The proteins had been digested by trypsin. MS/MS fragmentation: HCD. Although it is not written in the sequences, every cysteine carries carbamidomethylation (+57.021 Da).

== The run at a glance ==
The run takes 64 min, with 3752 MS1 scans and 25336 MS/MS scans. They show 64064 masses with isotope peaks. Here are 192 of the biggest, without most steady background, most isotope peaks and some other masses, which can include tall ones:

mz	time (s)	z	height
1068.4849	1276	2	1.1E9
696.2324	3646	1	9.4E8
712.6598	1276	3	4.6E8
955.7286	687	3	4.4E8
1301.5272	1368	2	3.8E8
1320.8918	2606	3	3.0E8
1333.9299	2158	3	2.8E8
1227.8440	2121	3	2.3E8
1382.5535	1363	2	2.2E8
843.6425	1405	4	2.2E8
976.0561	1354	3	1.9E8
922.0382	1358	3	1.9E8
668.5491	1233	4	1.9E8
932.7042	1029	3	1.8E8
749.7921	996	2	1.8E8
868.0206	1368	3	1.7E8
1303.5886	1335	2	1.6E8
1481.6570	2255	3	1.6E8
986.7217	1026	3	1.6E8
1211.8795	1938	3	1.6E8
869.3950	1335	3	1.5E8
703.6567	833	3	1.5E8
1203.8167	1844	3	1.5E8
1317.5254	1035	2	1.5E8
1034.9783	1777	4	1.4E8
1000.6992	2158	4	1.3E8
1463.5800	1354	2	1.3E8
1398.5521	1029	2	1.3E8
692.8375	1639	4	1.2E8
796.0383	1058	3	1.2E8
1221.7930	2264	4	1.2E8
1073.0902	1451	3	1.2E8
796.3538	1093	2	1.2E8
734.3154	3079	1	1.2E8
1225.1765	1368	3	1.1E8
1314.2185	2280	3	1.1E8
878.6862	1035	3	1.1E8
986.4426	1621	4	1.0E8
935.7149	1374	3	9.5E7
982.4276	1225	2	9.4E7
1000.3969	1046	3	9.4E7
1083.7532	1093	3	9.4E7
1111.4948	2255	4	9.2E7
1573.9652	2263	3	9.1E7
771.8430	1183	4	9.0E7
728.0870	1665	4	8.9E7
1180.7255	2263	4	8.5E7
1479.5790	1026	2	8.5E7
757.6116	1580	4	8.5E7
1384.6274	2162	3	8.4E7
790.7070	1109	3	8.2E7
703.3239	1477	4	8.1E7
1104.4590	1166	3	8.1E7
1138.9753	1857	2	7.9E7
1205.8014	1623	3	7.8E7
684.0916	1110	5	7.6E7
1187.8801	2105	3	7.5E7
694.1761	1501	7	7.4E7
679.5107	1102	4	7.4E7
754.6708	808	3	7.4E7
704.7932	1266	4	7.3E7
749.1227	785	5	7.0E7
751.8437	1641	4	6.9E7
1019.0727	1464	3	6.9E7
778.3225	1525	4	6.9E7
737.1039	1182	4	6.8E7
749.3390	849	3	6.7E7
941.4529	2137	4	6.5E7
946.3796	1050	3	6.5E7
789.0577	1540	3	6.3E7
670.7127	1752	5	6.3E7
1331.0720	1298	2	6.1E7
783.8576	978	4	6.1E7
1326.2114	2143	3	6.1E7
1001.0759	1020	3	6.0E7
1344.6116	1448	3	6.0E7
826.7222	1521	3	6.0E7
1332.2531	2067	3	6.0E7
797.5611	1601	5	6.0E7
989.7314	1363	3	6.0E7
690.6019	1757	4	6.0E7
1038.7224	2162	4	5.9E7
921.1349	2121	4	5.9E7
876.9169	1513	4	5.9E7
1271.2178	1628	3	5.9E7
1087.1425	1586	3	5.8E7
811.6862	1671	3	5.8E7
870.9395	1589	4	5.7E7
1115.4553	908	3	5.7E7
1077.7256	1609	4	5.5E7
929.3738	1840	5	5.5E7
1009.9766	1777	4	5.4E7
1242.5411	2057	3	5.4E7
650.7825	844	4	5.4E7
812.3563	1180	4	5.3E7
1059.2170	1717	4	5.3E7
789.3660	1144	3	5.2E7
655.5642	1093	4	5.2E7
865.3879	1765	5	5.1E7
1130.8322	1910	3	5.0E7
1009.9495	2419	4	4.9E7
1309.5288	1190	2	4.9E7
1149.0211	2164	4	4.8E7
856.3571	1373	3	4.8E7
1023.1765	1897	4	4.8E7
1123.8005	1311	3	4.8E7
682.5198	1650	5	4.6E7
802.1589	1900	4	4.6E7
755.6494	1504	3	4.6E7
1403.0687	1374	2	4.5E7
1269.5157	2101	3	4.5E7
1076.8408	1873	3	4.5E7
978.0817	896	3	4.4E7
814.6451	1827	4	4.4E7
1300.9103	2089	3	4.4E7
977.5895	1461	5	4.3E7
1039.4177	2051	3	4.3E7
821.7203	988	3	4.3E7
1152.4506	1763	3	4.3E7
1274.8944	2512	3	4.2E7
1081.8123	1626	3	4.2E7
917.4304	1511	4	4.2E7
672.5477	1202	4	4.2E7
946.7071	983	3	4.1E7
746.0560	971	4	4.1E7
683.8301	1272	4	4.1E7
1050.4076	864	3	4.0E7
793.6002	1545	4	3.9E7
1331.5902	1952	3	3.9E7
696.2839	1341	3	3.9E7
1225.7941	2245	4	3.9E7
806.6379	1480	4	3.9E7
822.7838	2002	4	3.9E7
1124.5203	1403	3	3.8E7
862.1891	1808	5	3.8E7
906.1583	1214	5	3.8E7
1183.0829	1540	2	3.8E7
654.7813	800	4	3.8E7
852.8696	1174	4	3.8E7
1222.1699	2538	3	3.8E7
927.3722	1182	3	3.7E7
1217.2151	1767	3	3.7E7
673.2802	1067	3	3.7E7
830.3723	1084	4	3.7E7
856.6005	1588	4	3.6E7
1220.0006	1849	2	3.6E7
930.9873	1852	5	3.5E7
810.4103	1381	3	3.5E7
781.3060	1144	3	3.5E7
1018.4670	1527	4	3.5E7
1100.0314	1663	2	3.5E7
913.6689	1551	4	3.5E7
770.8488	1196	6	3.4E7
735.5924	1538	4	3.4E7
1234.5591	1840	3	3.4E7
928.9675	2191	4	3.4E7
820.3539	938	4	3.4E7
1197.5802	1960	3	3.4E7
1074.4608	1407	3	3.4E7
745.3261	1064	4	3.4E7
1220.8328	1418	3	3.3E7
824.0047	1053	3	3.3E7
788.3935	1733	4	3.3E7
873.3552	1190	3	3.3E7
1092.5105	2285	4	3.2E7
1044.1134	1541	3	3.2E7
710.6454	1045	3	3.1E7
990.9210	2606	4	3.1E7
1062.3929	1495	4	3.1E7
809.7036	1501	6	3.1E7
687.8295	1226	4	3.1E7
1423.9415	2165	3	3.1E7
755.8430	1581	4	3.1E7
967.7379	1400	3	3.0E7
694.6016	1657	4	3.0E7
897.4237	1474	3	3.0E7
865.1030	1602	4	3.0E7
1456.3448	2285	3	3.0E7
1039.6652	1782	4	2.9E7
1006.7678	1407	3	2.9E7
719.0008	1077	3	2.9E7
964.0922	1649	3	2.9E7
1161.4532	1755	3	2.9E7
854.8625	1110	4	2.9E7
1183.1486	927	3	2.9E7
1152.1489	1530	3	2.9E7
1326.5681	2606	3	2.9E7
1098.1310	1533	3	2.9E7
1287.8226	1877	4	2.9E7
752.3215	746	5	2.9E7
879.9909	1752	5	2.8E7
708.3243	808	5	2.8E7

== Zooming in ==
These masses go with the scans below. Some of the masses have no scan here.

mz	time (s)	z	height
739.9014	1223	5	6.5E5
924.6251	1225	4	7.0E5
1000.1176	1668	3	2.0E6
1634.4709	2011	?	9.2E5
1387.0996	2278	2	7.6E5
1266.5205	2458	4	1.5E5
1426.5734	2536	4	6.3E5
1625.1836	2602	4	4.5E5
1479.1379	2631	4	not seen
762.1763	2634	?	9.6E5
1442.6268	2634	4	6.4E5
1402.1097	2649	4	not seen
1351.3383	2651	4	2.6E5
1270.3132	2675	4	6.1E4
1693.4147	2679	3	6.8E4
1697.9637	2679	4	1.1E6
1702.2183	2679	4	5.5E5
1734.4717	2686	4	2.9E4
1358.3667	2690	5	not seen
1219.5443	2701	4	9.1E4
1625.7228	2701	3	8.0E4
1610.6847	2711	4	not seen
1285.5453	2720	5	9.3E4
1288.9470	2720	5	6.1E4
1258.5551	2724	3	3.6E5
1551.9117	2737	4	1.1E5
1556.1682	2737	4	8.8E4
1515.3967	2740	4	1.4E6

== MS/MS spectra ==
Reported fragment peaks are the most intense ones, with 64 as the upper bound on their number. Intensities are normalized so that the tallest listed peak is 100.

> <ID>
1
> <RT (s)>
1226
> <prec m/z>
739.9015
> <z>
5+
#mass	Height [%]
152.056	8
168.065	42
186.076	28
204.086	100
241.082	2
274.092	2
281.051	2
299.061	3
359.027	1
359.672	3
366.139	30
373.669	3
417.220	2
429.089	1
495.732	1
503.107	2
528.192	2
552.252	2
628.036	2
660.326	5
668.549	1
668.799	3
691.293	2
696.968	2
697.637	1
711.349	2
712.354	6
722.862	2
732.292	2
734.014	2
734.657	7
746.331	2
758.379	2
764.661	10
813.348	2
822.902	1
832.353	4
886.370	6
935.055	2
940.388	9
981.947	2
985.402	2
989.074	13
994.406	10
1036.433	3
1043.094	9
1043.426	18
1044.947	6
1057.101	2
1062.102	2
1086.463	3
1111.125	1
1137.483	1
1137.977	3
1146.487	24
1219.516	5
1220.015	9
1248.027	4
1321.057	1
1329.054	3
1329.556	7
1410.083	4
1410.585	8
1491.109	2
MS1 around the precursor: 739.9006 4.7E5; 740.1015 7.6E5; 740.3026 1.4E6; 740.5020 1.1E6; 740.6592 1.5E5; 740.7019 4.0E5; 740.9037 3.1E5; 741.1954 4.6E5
Annotation:
168.065  oxonium HexNAc-2H2O
186.076  oxonium HexNAc-H2O
204.086  oxonium HexNAc
366.139  oxonium HexHexNAc
373.669  b6++
417.220  y4
495.732  b8++
528.192  oxonium Hex2HexNAc
552.252  b4
696.968  Y0+++
746.331  b6
764.661  Y1+++
813.348  Y1+Fuc+++
832.353  Y2+++
886.370  Y3+++
940.388  Y4+++
985.402  y8
994.406  Y5+++
1044.947  Y0++
1146.487  Y1++
1219.516  Y1+Fuc++
1220.015  Y1+Fuc++ 13C
1248.027  Y2++
1321.057  Y2+Fuc++
1329.054  Y3++
1329.556  Y3++ 13C
1410.083  Y4++
1410.585  Y4++ 13C
1491.109  Y5++
What it could be:
#1 RHEEGHMLN(+1606.59)CTCFGQGR (probable)

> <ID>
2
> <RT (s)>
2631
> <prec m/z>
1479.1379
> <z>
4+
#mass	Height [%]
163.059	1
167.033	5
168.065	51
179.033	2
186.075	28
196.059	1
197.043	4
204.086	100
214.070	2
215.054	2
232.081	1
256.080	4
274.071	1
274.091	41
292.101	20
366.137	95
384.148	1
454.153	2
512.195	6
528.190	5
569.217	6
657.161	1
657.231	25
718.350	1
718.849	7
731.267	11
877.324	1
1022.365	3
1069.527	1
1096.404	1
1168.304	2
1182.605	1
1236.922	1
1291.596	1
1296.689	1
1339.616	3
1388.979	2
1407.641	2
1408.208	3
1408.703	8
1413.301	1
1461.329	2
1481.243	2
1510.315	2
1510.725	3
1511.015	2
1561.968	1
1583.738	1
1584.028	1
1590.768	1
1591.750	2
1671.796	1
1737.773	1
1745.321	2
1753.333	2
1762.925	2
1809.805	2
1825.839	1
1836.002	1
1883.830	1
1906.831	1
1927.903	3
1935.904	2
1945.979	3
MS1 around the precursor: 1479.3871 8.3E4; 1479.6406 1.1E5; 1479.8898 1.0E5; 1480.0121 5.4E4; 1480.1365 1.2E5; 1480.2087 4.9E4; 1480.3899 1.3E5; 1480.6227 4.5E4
Annotation: no assignments
What it could be: none found

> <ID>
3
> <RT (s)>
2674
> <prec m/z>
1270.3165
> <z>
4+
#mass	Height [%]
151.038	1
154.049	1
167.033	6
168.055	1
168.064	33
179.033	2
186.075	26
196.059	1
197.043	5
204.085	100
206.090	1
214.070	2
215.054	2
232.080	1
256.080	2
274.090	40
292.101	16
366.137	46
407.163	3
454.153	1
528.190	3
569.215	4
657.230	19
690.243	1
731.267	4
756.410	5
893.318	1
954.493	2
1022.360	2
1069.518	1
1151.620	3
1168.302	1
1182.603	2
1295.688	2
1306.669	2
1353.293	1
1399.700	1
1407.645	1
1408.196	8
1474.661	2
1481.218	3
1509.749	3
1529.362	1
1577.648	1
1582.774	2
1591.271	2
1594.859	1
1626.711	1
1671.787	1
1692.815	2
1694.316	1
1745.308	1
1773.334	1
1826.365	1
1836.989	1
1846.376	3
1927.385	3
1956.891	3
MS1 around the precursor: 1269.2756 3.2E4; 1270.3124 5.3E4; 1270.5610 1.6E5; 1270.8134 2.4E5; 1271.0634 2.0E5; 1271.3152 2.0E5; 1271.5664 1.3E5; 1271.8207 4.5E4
Annotation:
168.064  oxonium HexNAc-2H2O
186.075  oxonium HexNAc-H2O
204.085  oxonium HexNAc
274.090  oxonium NeuAc-H2O
292.101  oxonium NeuAc
366.137  oxonium HexHexNAc
528.190  oxonium Hex2HexNAc
657.230  oxonium HexHexNAcNeuAc
954.493  y8
1069.518  y9
1182.603  y10
1295.688  y11
1306.669  Y0++
1408.196  Y1++
1481.218  Y1+Fuc++
1509.749  Y2++
1582.774  Y2+Fuc++
1594.859  y13
1671.787  Y4++
What it could be:
#1 AFEN(+2465.89)VTDLQWLILDHNLLENSK (probable)

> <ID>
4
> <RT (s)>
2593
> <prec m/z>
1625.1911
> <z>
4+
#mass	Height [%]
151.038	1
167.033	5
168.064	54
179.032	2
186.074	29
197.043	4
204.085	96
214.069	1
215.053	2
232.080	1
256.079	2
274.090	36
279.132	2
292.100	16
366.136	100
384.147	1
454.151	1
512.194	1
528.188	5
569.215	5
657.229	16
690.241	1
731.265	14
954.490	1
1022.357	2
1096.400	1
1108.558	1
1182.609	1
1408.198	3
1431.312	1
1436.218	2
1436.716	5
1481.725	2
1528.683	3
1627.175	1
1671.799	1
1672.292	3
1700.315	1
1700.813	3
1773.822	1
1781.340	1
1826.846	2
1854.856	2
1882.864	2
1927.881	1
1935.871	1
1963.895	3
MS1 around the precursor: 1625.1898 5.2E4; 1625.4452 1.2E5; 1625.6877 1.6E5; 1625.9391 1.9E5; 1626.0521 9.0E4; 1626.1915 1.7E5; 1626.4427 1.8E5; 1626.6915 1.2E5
Annotation: no assignments
What it could be: unknown

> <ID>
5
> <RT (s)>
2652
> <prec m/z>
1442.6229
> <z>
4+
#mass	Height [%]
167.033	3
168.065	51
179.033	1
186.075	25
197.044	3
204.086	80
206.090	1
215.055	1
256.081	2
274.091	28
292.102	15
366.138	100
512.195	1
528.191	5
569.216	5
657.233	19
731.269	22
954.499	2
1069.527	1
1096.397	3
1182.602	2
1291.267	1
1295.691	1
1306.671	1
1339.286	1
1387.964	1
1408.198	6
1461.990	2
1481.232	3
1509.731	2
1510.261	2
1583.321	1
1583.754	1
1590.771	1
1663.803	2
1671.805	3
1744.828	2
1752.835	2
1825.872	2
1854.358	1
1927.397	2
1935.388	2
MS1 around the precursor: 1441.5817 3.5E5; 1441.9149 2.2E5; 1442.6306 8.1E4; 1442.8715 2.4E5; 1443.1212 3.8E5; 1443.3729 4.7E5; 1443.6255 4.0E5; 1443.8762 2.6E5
Annotation: no assignments
What it could be: no reliable match

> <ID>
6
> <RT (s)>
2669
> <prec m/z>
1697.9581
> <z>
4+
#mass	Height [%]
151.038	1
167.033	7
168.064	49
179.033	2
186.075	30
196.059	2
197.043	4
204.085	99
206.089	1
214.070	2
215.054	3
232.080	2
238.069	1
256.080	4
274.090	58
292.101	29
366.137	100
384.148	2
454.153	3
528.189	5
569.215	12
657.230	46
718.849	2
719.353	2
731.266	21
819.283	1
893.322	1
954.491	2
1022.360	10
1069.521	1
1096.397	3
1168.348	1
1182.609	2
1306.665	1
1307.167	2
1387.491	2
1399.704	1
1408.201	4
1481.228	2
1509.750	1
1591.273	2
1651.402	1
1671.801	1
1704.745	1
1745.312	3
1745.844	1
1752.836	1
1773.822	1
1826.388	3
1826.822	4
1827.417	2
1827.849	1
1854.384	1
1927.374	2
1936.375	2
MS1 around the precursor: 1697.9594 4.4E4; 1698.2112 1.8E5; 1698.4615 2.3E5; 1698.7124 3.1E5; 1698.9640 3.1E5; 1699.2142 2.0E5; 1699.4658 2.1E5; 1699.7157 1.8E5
Annotation: no assignments
What it could be: unknown

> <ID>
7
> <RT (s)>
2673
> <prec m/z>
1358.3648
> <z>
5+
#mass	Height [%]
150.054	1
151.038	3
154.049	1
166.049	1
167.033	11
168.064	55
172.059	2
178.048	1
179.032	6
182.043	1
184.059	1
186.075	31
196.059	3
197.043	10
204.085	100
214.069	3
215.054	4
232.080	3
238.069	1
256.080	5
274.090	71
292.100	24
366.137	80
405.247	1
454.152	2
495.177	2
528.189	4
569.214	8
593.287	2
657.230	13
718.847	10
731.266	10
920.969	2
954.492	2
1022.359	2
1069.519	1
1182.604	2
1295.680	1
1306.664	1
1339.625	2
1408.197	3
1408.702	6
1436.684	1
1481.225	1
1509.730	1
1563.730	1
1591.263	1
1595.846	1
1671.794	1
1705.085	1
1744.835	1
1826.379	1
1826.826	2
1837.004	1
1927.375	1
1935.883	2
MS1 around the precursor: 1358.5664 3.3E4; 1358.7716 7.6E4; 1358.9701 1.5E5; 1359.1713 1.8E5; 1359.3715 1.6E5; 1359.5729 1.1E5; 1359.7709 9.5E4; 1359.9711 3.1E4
Annotation: no assignments
What it could be: no peptide assigned

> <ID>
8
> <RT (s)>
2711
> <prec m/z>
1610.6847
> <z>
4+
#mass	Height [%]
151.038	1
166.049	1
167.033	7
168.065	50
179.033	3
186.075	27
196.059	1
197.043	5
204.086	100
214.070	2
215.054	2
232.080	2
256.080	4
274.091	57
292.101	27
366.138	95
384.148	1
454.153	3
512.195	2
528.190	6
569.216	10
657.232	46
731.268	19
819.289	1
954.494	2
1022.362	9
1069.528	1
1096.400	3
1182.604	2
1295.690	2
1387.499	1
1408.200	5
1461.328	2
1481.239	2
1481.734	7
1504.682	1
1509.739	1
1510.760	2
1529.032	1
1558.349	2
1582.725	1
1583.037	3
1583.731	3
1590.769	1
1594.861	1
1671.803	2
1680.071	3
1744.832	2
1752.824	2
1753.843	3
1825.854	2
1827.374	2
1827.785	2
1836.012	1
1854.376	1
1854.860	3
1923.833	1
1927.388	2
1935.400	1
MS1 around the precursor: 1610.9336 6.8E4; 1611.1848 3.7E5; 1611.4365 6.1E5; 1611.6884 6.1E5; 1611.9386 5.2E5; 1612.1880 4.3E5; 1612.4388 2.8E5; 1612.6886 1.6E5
Annotation:
168.065  oxonium HexNAc-2H2O
186.075  oxonium HexNAc-H2O
204.086  oxonium HexNAc
274.091  oxonium NeuAc-H2O
292.101  oxonium NeuAc
366.138  oxonium HexHexNAc
512.195  oxonium HexHexNAcFuc
528.190  oxonium Hex2HexNAc
657.232  oxonium HexHexNAcNeuAc
954.494  y8
1069.528  y9
1182.604  y10
1295.690  y11
1408.200  Y1++
1481.239  Y1+Fuc++
1481.734  Y1+Fuc++ 13C
1509.739  Y2++
1590.769  Y3++
1594.861  y13
1671.803  Y4++
1752.824  Y5++
1836.012  y15
What it could be:
#1 AFEN(+3825.34)VTDLQWLILDHNLLENSK selected as M+2 (probable)

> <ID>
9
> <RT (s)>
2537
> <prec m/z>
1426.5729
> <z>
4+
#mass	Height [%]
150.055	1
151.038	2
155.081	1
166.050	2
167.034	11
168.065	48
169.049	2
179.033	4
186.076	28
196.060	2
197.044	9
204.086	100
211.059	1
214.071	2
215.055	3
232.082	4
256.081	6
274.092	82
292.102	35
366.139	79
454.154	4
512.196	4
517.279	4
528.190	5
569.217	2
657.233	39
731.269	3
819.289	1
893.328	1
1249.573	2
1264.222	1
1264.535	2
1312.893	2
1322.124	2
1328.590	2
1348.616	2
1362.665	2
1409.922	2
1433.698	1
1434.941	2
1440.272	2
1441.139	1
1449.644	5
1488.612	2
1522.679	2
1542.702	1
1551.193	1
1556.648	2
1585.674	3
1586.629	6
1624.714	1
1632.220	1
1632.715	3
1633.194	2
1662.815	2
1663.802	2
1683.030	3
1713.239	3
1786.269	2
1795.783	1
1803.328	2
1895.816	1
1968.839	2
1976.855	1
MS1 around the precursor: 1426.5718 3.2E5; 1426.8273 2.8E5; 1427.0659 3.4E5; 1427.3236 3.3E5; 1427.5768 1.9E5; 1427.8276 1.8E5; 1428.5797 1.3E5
Annotation:
155.081  int(PG)
168.065  oxonium HexNAc-2H2O
186.076  oxonium HexNAc-H2O
204.086  oxonium HexNAc
274.092  oxonium NeuAc-H2O
292.102  oxonium NeuAc
366.139  oxonium HexHexNAc
512.196  oxonium HexHexNAcFuc
517.279  y4
528.190  oxonium Hex2HexNAc
657.233  oxonium HexHexNAcNeuAc
1249.573  y9
1362.665  y10
1433.698  y11
1449.644  Y1++
1522.679  Y1+Fuc++
1551.193  Y2++
1632.220  Y3++
1632.715  b14
1713.239  Y4++
What it could be:
#1 ELPGVCN(+3007.06)ETMMALWEECKPCLK selected as M+1 (probable)

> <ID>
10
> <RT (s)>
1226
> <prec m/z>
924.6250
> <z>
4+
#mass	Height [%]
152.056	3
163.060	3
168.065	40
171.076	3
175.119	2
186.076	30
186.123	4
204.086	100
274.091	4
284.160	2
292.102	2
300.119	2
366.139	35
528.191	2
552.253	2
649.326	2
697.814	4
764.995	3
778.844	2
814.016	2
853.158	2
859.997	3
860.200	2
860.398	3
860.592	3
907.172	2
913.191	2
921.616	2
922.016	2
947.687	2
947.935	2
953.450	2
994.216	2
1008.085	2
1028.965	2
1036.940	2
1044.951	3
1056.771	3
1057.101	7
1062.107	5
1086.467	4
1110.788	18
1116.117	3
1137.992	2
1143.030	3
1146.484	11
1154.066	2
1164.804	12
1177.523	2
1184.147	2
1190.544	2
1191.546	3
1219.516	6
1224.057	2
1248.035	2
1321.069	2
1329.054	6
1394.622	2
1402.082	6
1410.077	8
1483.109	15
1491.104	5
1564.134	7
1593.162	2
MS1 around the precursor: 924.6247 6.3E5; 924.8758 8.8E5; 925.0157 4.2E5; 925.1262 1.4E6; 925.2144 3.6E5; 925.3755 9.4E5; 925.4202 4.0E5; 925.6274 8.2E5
Annotation: no assignments
What it could be: no confident match

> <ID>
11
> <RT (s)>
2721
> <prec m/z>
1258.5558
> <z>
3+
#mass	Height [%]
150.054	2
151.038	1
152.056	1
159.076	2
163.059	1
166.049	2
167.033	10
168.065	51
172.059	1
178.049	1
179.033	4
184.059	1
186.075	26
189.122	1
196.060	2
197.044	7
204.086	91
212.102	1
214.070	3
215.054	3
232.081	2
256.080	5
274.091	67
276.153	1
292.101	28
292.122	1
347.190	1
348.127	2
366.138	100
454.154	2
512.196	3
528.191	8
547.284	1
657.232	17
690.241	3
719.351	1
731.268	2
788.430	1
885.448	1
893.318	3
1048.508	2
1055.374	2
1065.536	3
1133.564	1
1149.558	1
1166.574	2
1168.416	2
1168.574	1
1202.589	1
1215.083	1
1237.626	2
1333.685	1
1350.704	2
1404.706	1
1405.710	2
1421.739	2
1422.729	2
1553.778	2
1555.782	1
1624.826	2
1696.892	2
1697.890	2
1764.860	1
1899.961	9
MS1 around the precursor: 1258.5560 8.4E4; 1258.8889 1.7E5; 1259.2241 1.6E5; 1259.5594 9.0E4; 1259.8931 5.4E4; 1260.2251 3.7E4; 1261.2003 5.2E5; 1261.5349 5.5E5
Annotation: no assignments
What it could be: not identified

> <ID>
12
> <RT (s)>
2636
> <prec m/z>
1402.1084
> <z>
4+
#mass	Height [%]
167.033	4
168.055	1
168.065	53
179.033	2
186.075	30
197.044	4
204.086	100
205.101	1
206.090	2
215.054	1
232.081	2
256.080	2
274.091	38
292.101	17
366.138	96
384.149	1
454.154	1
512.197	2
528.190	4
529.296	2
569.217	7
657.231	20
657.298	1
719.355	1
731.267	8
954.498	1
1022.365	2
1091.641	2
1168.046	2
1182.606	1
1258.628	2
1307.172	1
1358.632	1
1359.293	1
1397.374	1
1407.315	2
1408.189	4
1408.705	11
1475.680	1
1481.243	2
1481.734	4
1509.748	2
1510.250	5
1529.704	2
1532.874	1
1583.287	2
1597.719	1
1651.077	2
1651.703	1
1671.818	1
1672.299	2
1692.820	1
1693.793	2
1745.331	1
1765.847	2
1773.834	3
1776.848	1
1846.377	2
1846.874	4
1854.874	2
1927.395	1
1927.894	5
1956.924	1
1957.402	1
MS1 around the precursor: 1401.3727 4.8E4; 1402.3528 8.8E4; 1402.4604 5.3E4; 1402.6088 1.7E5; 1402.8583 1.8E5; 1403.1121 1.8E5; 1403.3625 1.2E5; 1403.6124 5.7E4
Annotation: no assignments
What it could be: no reliable match

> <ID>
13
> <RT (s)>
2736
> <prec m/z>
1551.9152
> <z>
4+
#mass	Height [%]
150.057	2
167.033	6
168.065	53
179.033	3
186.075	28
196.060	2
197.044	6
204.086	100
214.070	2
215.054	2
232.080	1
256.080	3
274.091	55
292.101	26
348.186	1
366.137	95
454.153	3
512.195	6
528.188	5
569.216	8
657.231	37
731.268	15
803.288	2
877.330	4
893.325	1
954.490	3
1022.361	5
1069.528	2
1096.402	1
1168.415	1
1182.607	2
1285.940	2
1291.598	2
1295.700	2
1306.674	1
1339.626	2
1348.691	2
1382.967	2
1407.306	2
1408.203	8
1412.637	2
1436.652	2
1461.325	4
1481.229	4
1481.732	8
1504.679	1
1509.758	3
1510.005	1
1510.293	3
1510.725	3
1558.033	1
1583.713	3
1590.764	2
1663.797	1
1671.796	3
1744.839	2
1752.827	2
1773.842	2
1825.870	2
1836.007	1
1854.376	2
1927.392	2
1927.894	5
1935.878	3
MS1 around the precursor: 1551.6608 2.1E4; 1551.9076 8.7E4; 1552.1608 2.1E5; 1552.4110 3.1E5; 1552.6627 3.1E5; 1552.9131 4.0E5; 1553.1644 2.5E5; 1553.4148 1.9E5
Annotation:
168.065  oxonium HexNAc-2H2O
186.075  oxonium HexNAc-H2O
204.086  oxonium HexNAc
274.091  oxonium NeuAc-H2O
292.101  oxonium NeuAc
348.186  y3
366.137  oxonium HexHexNAc
512.195  oxonium HexHexNAcFuc
528.188  oxonium Hex2HexNAc
657.231  oxonium HexHexNAcNeuAc
954.490  y8
1069.528  y9
1182.607  y10
1295.700  y11
1306.674  Y0++
1408.203  Y1++
1481.229  Y1+Fuc++
1481.732  Y1+Fuc++ 13C
1509.758  Y2++
1590.764  Y3++
1671.796  Y4++
1752.827  Y5++
1836.007  y15
What it could be:
#1 AFENVTDLQWLILDHNLLENSK plus an N-glycan near 3592 Da; its composition is open (probable)

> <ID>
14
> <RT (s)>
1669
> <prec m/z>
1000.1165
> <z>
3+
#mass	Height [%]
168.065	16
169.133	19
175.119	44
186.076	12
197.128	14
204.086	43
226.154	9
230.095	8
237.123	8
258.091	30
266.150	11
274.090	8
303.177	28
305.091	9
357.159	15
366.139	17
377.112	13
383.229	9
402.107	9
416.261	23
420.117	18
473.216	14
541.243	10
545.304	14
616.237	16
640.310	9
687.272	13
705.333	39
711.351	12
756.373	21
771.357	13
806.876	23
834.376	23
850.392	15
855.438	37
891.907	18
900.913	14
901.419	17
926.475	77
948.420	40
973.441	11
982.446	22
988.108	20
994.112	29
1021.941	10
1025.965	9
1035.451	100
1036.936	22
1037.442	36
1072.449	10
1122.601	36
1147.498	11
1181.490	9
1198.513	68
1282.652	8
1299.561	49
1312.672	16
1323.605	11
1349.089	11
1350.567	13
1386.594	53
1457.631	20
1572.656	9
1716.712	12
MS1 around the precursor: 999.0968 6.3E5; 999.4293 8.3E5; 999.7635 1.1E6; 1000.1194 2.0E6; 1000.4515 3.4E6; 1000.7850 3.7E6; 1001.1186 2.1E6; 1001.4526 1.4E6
Annotation:
169.133  int(PV-CO)
175.119  y1
197.128  int(PV)
230.095  int(PC-CO)
258.091  int(PC)
303.177  y2
305.091  int(CGS)
357.159  int(PVC)
383.229  int(PSVV)
416.261  y3
420.117  int(CGSD)
473.216  b4
541.243  int(PCPSV)
545.304  y4
616.237  int(PVCGSD)
640.310  int(PCPSVV)
705.333  y5
756.373  b7
771.357  b15++
806.876  b16++
834.376  y6
850.392  b17++
855.438  b8
891.907  b18-H2O++
900.913  b18++
901.419  b18++ 13C
926.475  b9
948.420  y7
973.441  b19-H2O++
982.446  b19++
994.112  precursor-H2O+++
1025.965  b20++
1035.451  y8
1036.936  y18++
1037.442  y18++ 13C
1072.449  y19++
1122.601  b11
1147.498  b22++
1181.490  y9-NH3
1198.513  y9
1299.561  y10
1386.594  y11
1457.631  y12
1572.656  y13
1716.712  y15
What it could be:
#1 KSPCPSVVAPVCGSDASTYSNECELQR (secure)

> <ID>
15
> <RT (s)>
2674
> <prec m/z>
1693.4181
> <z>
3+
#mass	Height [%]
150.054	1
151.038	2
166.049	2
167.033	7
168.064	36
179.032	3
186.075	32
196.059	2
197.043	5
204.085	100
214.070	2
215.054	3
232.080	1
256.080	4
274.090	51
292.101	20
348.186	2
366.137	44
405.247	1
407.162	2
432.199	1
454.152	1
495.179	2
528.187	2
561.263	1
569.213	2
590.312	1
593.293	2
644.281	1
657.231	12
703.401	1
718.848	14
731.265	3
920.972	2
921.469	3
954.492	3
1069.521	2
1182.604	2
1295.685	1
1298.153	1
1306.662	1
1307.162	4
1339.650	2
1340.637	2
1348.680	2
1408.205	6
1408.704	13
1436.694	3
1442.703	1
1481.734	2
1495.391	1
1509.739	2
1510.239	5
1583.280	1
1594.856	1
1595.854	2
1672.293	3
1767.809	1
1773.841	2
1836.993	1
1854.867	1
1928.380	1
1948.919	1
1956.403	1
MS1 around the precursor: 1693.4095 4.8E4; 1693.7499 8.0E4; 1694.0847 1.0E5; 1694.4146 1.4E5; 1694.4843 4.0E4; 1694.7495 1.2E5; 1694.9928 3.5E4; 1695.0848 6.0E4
Annotation:
168.064  oxonium HexNAc-2H2O
186.075  oxonium HexNAc-H2O
204.085  oxonium HexNAc
274.090  oxonium NeuAc-H2O
292.101  oxonium NeuAc
348.186  y3
366.137  oxonium HexHexNAc
528.187  oxonium Hex2HexNAc
561.263  b5
590.312  y5
657.231  oxonium HexHexNAcNeuAc
703.401  y6
954.492  y8
1069.521  y9
1182.604  y10
1295.685  y11
1306.662  Y0++
1408.205  Y1++
1408.704  Y1++ 13C
1509.739  Y2++
1510.239  Y2++ 13C
1594.856  y13
1595.854  y13 13C
What it could be:
#1 AFENVTDLQWLILDHNLLENSK carrying about 2466 Da of N-glycan of unsettled composition (probable)

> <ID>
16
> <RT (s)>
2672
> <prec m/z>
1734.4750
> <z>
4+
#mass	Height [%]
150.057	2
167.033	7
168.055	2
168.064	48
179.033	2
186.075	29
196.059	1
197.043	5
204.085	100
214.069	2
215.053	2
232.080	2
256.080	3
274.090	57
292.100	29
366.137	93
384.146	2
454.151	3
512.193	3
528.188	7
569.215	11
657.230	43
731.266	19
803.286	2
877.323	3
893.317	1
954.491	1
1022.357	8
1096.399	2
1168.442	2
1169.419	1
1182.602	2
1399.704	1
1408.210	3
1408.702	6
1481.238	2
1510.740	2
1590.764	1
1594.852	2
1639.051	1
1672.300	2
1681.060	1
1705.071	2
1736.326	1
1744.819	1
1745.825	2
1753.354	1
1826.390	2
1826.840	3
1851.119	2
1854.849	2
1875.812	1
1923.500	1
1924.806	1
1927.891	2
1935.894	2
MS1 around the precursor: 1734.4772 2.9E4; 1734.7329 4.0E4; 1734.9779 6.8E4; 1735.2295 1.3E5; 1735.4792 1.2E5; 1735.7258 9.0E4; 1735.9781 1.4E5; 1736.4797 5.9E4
Annotation: no assignments
What it could be: no peptide assigned

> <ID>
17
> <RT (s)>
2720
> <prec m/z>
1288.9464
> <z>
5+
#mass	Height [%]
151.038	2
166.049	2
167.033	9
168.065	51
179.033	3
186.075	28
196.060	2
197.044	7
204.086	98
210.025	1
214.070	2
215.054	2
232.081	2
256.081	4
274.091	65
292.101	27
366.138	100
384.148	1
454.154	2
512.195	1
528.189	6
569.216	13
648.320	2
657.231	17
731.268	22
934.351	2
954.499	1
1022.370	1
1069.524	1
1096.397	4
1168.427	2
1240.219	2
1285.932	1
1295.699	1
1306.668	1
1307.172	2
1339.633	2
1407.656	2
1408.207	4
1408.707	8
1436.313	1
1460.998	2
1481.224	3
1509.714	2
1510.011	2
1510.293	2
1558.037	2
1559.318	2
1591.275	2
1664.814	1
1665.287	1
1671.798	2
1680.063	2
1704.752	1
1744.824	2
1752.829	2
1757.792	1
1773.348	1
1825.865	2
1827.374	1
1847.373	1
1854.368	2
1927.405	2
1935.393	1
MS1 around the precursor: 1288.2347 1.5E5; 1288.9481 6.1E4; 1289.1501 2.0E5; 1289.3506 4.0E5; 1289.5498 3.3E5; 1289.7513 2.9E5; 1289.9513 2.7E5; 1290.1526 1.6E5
Annotation: no assignments
What it could be: no reliable match

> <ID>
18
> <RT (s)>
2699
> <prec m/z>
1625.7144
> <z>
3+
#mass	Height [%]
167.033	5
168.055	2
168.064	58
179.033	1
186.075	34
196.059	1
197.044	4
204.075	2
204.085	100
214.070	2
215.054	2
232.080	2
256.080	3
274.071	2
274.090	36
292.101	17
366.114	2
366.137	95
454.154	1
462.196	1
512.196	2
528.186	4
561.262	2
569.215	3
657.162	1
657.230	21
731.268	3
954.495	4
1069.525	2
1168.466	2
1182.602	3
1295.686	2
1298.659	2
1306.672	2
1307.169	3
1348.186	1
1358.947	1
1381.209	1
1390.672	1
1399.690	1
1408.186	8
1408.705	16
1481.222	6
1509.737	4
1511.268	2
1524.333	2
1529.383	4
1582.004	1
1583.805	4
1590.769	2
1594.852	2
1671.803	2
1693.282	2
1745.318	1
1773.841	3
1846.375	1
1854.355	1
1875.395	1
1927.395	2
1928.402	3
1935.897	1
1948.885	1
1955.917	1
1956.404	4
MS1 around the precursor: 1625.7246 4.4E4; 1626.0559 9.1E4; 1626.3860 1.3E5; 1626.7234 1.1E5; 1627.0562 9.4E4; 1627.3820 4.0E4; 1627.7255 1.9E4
Annotation:
168.064  oxonium HexNAc-2H2O
186.075  oxonium HexNAc-H2O
204.085  oxonium HexNAc
274.090  oxonium NeuAc-H2O
292.101  oxonium NeuAc
366.137  oxonium HexHexNAc
462.196  b4
512.196  oxonium HexHexNAcFuc
528.186  oxonium Hex2HexNAc
561.262  b5
657.230  oxonium HexHexNAcNeuAc
954.495  y8
1069.525  y9
1182.602  y10
1295.686  y11
1306.672  Y0++
1307.169  Y0++ 13C
1481.222  Y1+Fuc++
1509.737  Y2++
1590.769  Y3++
1594.852  y13
1671.803  Y4++
What it could be:
#1 AFEN(+2262.81)VTDLQWLILDHNLLENSK (probable)

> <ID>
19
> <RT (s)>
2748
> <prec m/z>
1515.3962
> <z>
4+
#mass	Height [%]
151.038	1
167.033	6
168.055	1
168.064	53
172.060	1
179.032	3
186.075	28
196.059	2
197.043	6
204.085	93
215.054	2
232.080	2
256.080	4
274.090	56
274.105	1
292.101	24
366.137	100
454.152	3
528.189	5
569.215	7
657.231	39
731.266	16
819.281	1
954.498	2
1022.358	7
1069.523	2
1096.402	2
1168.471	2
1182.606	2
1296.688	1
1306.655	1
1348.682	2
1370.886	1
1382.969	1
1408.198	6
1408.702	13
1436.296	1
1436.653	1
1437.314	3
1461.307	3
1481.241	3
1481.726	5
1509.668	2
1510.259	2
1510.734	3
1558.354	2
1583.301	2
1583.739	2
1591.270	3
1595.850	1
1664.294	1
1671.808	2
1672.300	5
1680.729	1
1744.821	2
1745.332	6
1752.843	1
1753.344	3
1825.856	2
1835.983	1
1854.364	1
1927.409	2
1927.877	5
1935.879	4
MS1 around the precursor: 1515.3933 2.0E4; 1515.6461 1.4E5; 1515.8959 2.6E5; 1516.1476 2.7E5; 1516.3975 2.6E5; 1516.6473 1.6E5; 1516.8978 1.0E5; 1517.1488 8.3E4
Annotation: no assignments
What it could be: not identified

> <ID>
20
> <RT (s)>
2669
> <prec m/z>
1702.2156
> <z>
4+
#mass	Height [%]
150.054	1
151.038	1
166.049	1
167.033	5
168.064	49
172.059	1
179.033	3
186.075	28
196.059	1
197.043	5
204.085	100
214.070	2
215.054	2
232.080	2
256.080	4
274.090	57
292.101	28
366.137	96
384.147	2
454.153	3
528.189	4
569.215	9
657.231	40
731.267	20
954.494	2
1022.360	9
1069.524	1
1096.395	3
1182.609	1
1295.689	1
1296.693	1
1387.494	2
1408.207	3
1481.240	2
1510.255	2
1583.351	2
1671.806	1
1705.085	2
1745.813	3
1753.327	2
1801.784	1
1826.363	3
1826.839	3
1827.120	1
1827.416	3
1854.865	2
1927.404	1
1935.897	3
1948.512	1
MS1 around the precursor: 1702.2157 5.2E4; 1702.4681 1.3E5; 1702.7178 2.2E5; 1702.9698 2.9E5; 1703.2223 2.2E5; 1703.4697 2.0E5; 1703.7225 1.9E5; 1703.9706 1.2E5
Annotation: no assignments
What it could be: none found

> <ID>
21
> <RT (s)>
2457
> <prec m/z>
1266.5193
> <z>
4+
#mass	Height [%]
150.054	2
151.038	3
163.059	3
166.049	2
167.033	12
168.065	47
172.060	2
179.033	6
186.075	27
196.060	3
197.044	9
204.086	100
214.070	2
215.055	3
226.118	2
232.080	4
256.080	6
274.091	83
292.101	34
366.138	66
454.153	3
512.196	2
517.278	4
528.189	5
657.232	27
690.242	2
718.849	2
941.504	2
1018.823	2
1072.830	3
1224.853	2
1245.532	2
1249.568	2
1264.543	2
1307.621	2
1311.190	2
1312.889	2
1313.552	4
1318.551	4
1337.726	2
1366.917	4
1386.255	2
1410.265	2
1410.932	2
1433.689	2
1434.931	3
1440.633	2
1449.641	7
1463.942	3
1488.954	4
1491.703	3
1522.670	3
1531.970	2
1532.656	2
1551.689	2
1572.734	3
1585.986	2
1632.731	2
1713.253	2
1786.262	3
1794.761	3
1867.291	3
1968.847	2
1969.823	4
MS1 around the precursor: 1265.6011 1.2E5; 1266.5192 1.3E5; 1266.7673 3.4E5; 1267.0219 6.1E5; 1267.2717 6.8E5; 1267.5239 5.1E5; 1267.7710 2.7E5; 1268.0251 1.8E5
Annotation: no assignments
What it could be: unassigned

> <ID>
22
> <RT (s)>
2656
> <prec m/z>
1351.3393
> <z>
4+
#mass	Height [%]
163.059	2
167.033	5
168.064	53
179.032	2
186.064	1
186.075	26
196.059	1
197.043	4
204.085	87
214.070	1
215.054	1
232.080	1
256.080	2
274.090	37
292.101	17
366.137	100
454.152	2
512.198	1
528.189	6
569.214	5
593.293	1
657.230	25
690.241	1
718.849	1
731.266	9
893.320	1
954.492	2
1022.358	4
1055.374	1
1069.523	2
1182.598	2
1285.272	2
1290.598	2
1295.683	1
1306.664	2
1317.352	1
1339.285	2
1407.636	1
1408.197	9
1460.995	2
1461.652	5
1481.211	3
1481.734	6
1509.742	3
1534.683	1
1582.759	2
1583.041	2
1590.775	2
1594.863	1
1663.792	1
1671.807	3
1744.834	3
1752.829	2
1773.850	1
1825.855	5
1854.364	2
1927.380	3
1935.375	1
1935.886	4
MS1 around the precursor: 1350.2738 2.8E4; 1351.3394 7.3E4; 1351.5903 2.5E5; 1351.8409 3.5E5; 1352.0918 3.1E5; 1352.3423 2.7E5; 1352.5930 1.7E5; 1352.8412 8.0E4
Annotation:
168.064  oxonium HexNAc-2H2O
186.075  oxonium HexNAc-H2O
204.085  oxonium HexNAc
274.090  oxonium NeuAc-H2O
292.101  oxonium NeuAc
366.137  oxonium HexHexNAc
512.198  oxonium HexHexNAcFuc
528.189  oxonium Hex2HexNAc
657.230  oxonium HexHexNAcNeuAc
954.492  y8
1069.523  y9
1182.598  y10
1295.683  y11
1306.664  Y0++
1408.197  Y1++
1481.211  Y1+Fuc++
1509.742  Y2++
1582.759  Y2+Fuc++
1590.775  Y3++
1594.863  y13
1671.807  Y4++
1752.829  Y5++
What it could be:
#1 AFEN(+2790.00)VTDLQWLILDHNLLENSK (probable)

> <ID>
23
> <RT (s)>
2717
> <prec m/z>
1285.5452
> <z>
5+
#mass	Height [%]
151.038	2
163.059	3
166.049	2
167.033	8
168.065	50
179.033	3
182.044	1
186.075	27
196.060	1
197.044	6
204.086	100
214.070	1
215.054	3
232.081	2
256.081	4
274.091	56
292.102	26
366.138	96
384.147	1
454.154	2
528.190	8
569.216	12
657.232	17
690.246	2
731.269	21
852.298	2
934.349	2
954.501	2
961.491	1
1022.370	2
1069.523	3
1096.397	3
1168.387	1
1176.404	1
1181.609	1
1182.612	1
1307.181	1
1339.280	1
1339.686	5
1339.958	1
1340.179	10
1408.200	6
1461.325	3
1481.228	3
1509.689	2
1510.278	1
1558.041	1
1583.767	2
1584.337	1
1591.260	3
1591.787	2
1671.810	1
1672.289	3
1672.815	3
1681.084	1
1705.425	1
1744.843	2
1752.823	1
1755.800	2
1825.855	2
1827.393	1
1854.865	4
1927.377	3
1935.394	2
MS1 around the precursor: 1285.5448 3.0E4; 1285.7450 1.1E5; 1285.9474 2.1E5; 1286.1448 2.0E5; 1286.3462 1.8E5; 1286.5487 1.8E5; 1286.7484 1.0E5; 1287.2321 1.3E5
Annotation: no assignments
What it could be: no reliable match

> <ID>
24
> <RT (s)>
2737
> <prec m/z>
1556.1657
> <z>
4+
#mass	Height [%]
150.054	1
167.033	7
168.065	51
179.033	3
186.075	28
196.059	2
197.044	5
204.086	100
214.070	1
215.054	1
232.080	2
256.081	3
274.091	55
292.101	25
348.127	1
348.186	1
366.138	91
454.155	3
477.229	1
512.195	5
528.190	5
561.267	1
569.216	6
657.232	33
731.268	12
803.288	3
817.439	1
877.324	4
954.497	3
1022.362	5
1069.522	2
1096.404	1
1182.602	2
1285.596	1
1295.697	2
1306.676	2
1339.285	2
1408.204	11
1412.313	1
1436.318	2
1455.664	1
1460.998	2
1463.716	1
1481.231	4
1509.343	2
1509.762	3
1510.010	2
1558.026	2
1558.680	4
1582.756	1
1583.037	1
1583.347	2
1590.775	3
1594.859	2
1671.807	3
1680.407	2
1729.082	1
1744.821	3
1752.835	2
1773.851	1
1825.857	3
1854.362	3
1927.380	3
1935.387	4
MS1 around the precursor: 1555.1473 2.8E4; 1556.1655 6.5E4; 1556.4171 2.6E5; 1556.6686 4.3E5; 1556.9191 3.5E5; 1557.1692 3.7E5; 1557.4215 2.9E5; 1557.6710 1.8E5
Annotation:
168.065  oxonium HexNAc-2H2O
186.075  oxonium HexNAc-H2O
204.086  oxonium HexNAc
274.091  oxonium NeuAc-H2O
292.101  oxonium NeuAc
348.186  y3
366.138  oxonium HexHexNAc
477.229  y4
512.195  oxonium HexHexNAcFuc
528.190  oxonium Hex2HexNAc
561.267  b5
657.232  oxonium HexHexNAcNeuAc
817.439  y7
954.497  y8
1069.522  y9
1182.602  y10
1295.697  y11
1306.676  Y0++
1408.204  Y1++
1481.231  Y1+Fuc++
1590.775  Y3++
1594.859  y13
1671.807  Y4++
1752.835  Y5++
What it could be:
#1 AFENVTDLQWLILDHNLLENSK carrying about 3609 Da of N-glycan of unsettled composition (probable)

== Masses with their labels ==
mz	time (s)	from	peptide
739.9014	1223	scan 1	RHEEGHMLN(+1606.59)CTCFGQGR
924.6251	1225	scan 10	unknown
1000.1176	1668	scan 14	KSPCPSVVAPVCGSDASTYSNECELQR
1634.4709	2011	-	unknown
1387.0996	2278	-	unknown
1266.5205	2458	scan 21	unknown
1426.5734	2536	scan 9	ELPGVCN(+3007.06)ETMMALWEECKPCLK selected as M+1
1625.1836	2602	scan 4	unknown
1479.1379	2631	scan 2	unknown
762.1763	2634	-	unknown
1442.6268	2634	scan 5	unknown
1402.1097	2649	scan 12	unknown
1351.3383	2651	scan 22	AFEN(+2790.00)VTDLQWLILDHNLLENSK
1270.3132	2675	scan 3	AFEN(+2465.89)VTDLQWLILDHNLLENSK
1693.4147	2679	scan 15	AFENVTDLQWLILDHNLLENSK with an N-glycan of about 2466 Da, composition not settled
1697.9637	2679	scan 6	unknown
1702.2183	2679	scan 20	unknown
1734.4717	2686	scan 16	unknown
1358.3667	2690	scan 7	unknown
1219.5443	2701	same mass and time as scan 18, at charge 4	AFEN(+2262.81)VTDLQWLILDHNLLENSK
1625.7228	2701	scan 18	AFEN(+2262.81)VTDLQWLILDHNLLENSK
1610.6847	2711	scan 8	AFEN(+3825.34)VTDLQWLILDHNLLENSK selected as M+2
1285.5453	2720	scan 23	unknown
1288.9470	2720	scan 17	unknown
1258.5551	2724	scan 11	unknown
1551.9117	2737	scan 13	AFENVTDLQWLILDHNLLENSK carrying about 3592 Da of N-glycan of unsettled composition
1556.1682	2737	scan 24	AFENVTDLQWLILDHNLLENSK plus an N-glycan near 3609 Da; its composition is open
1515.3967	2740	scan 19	unknown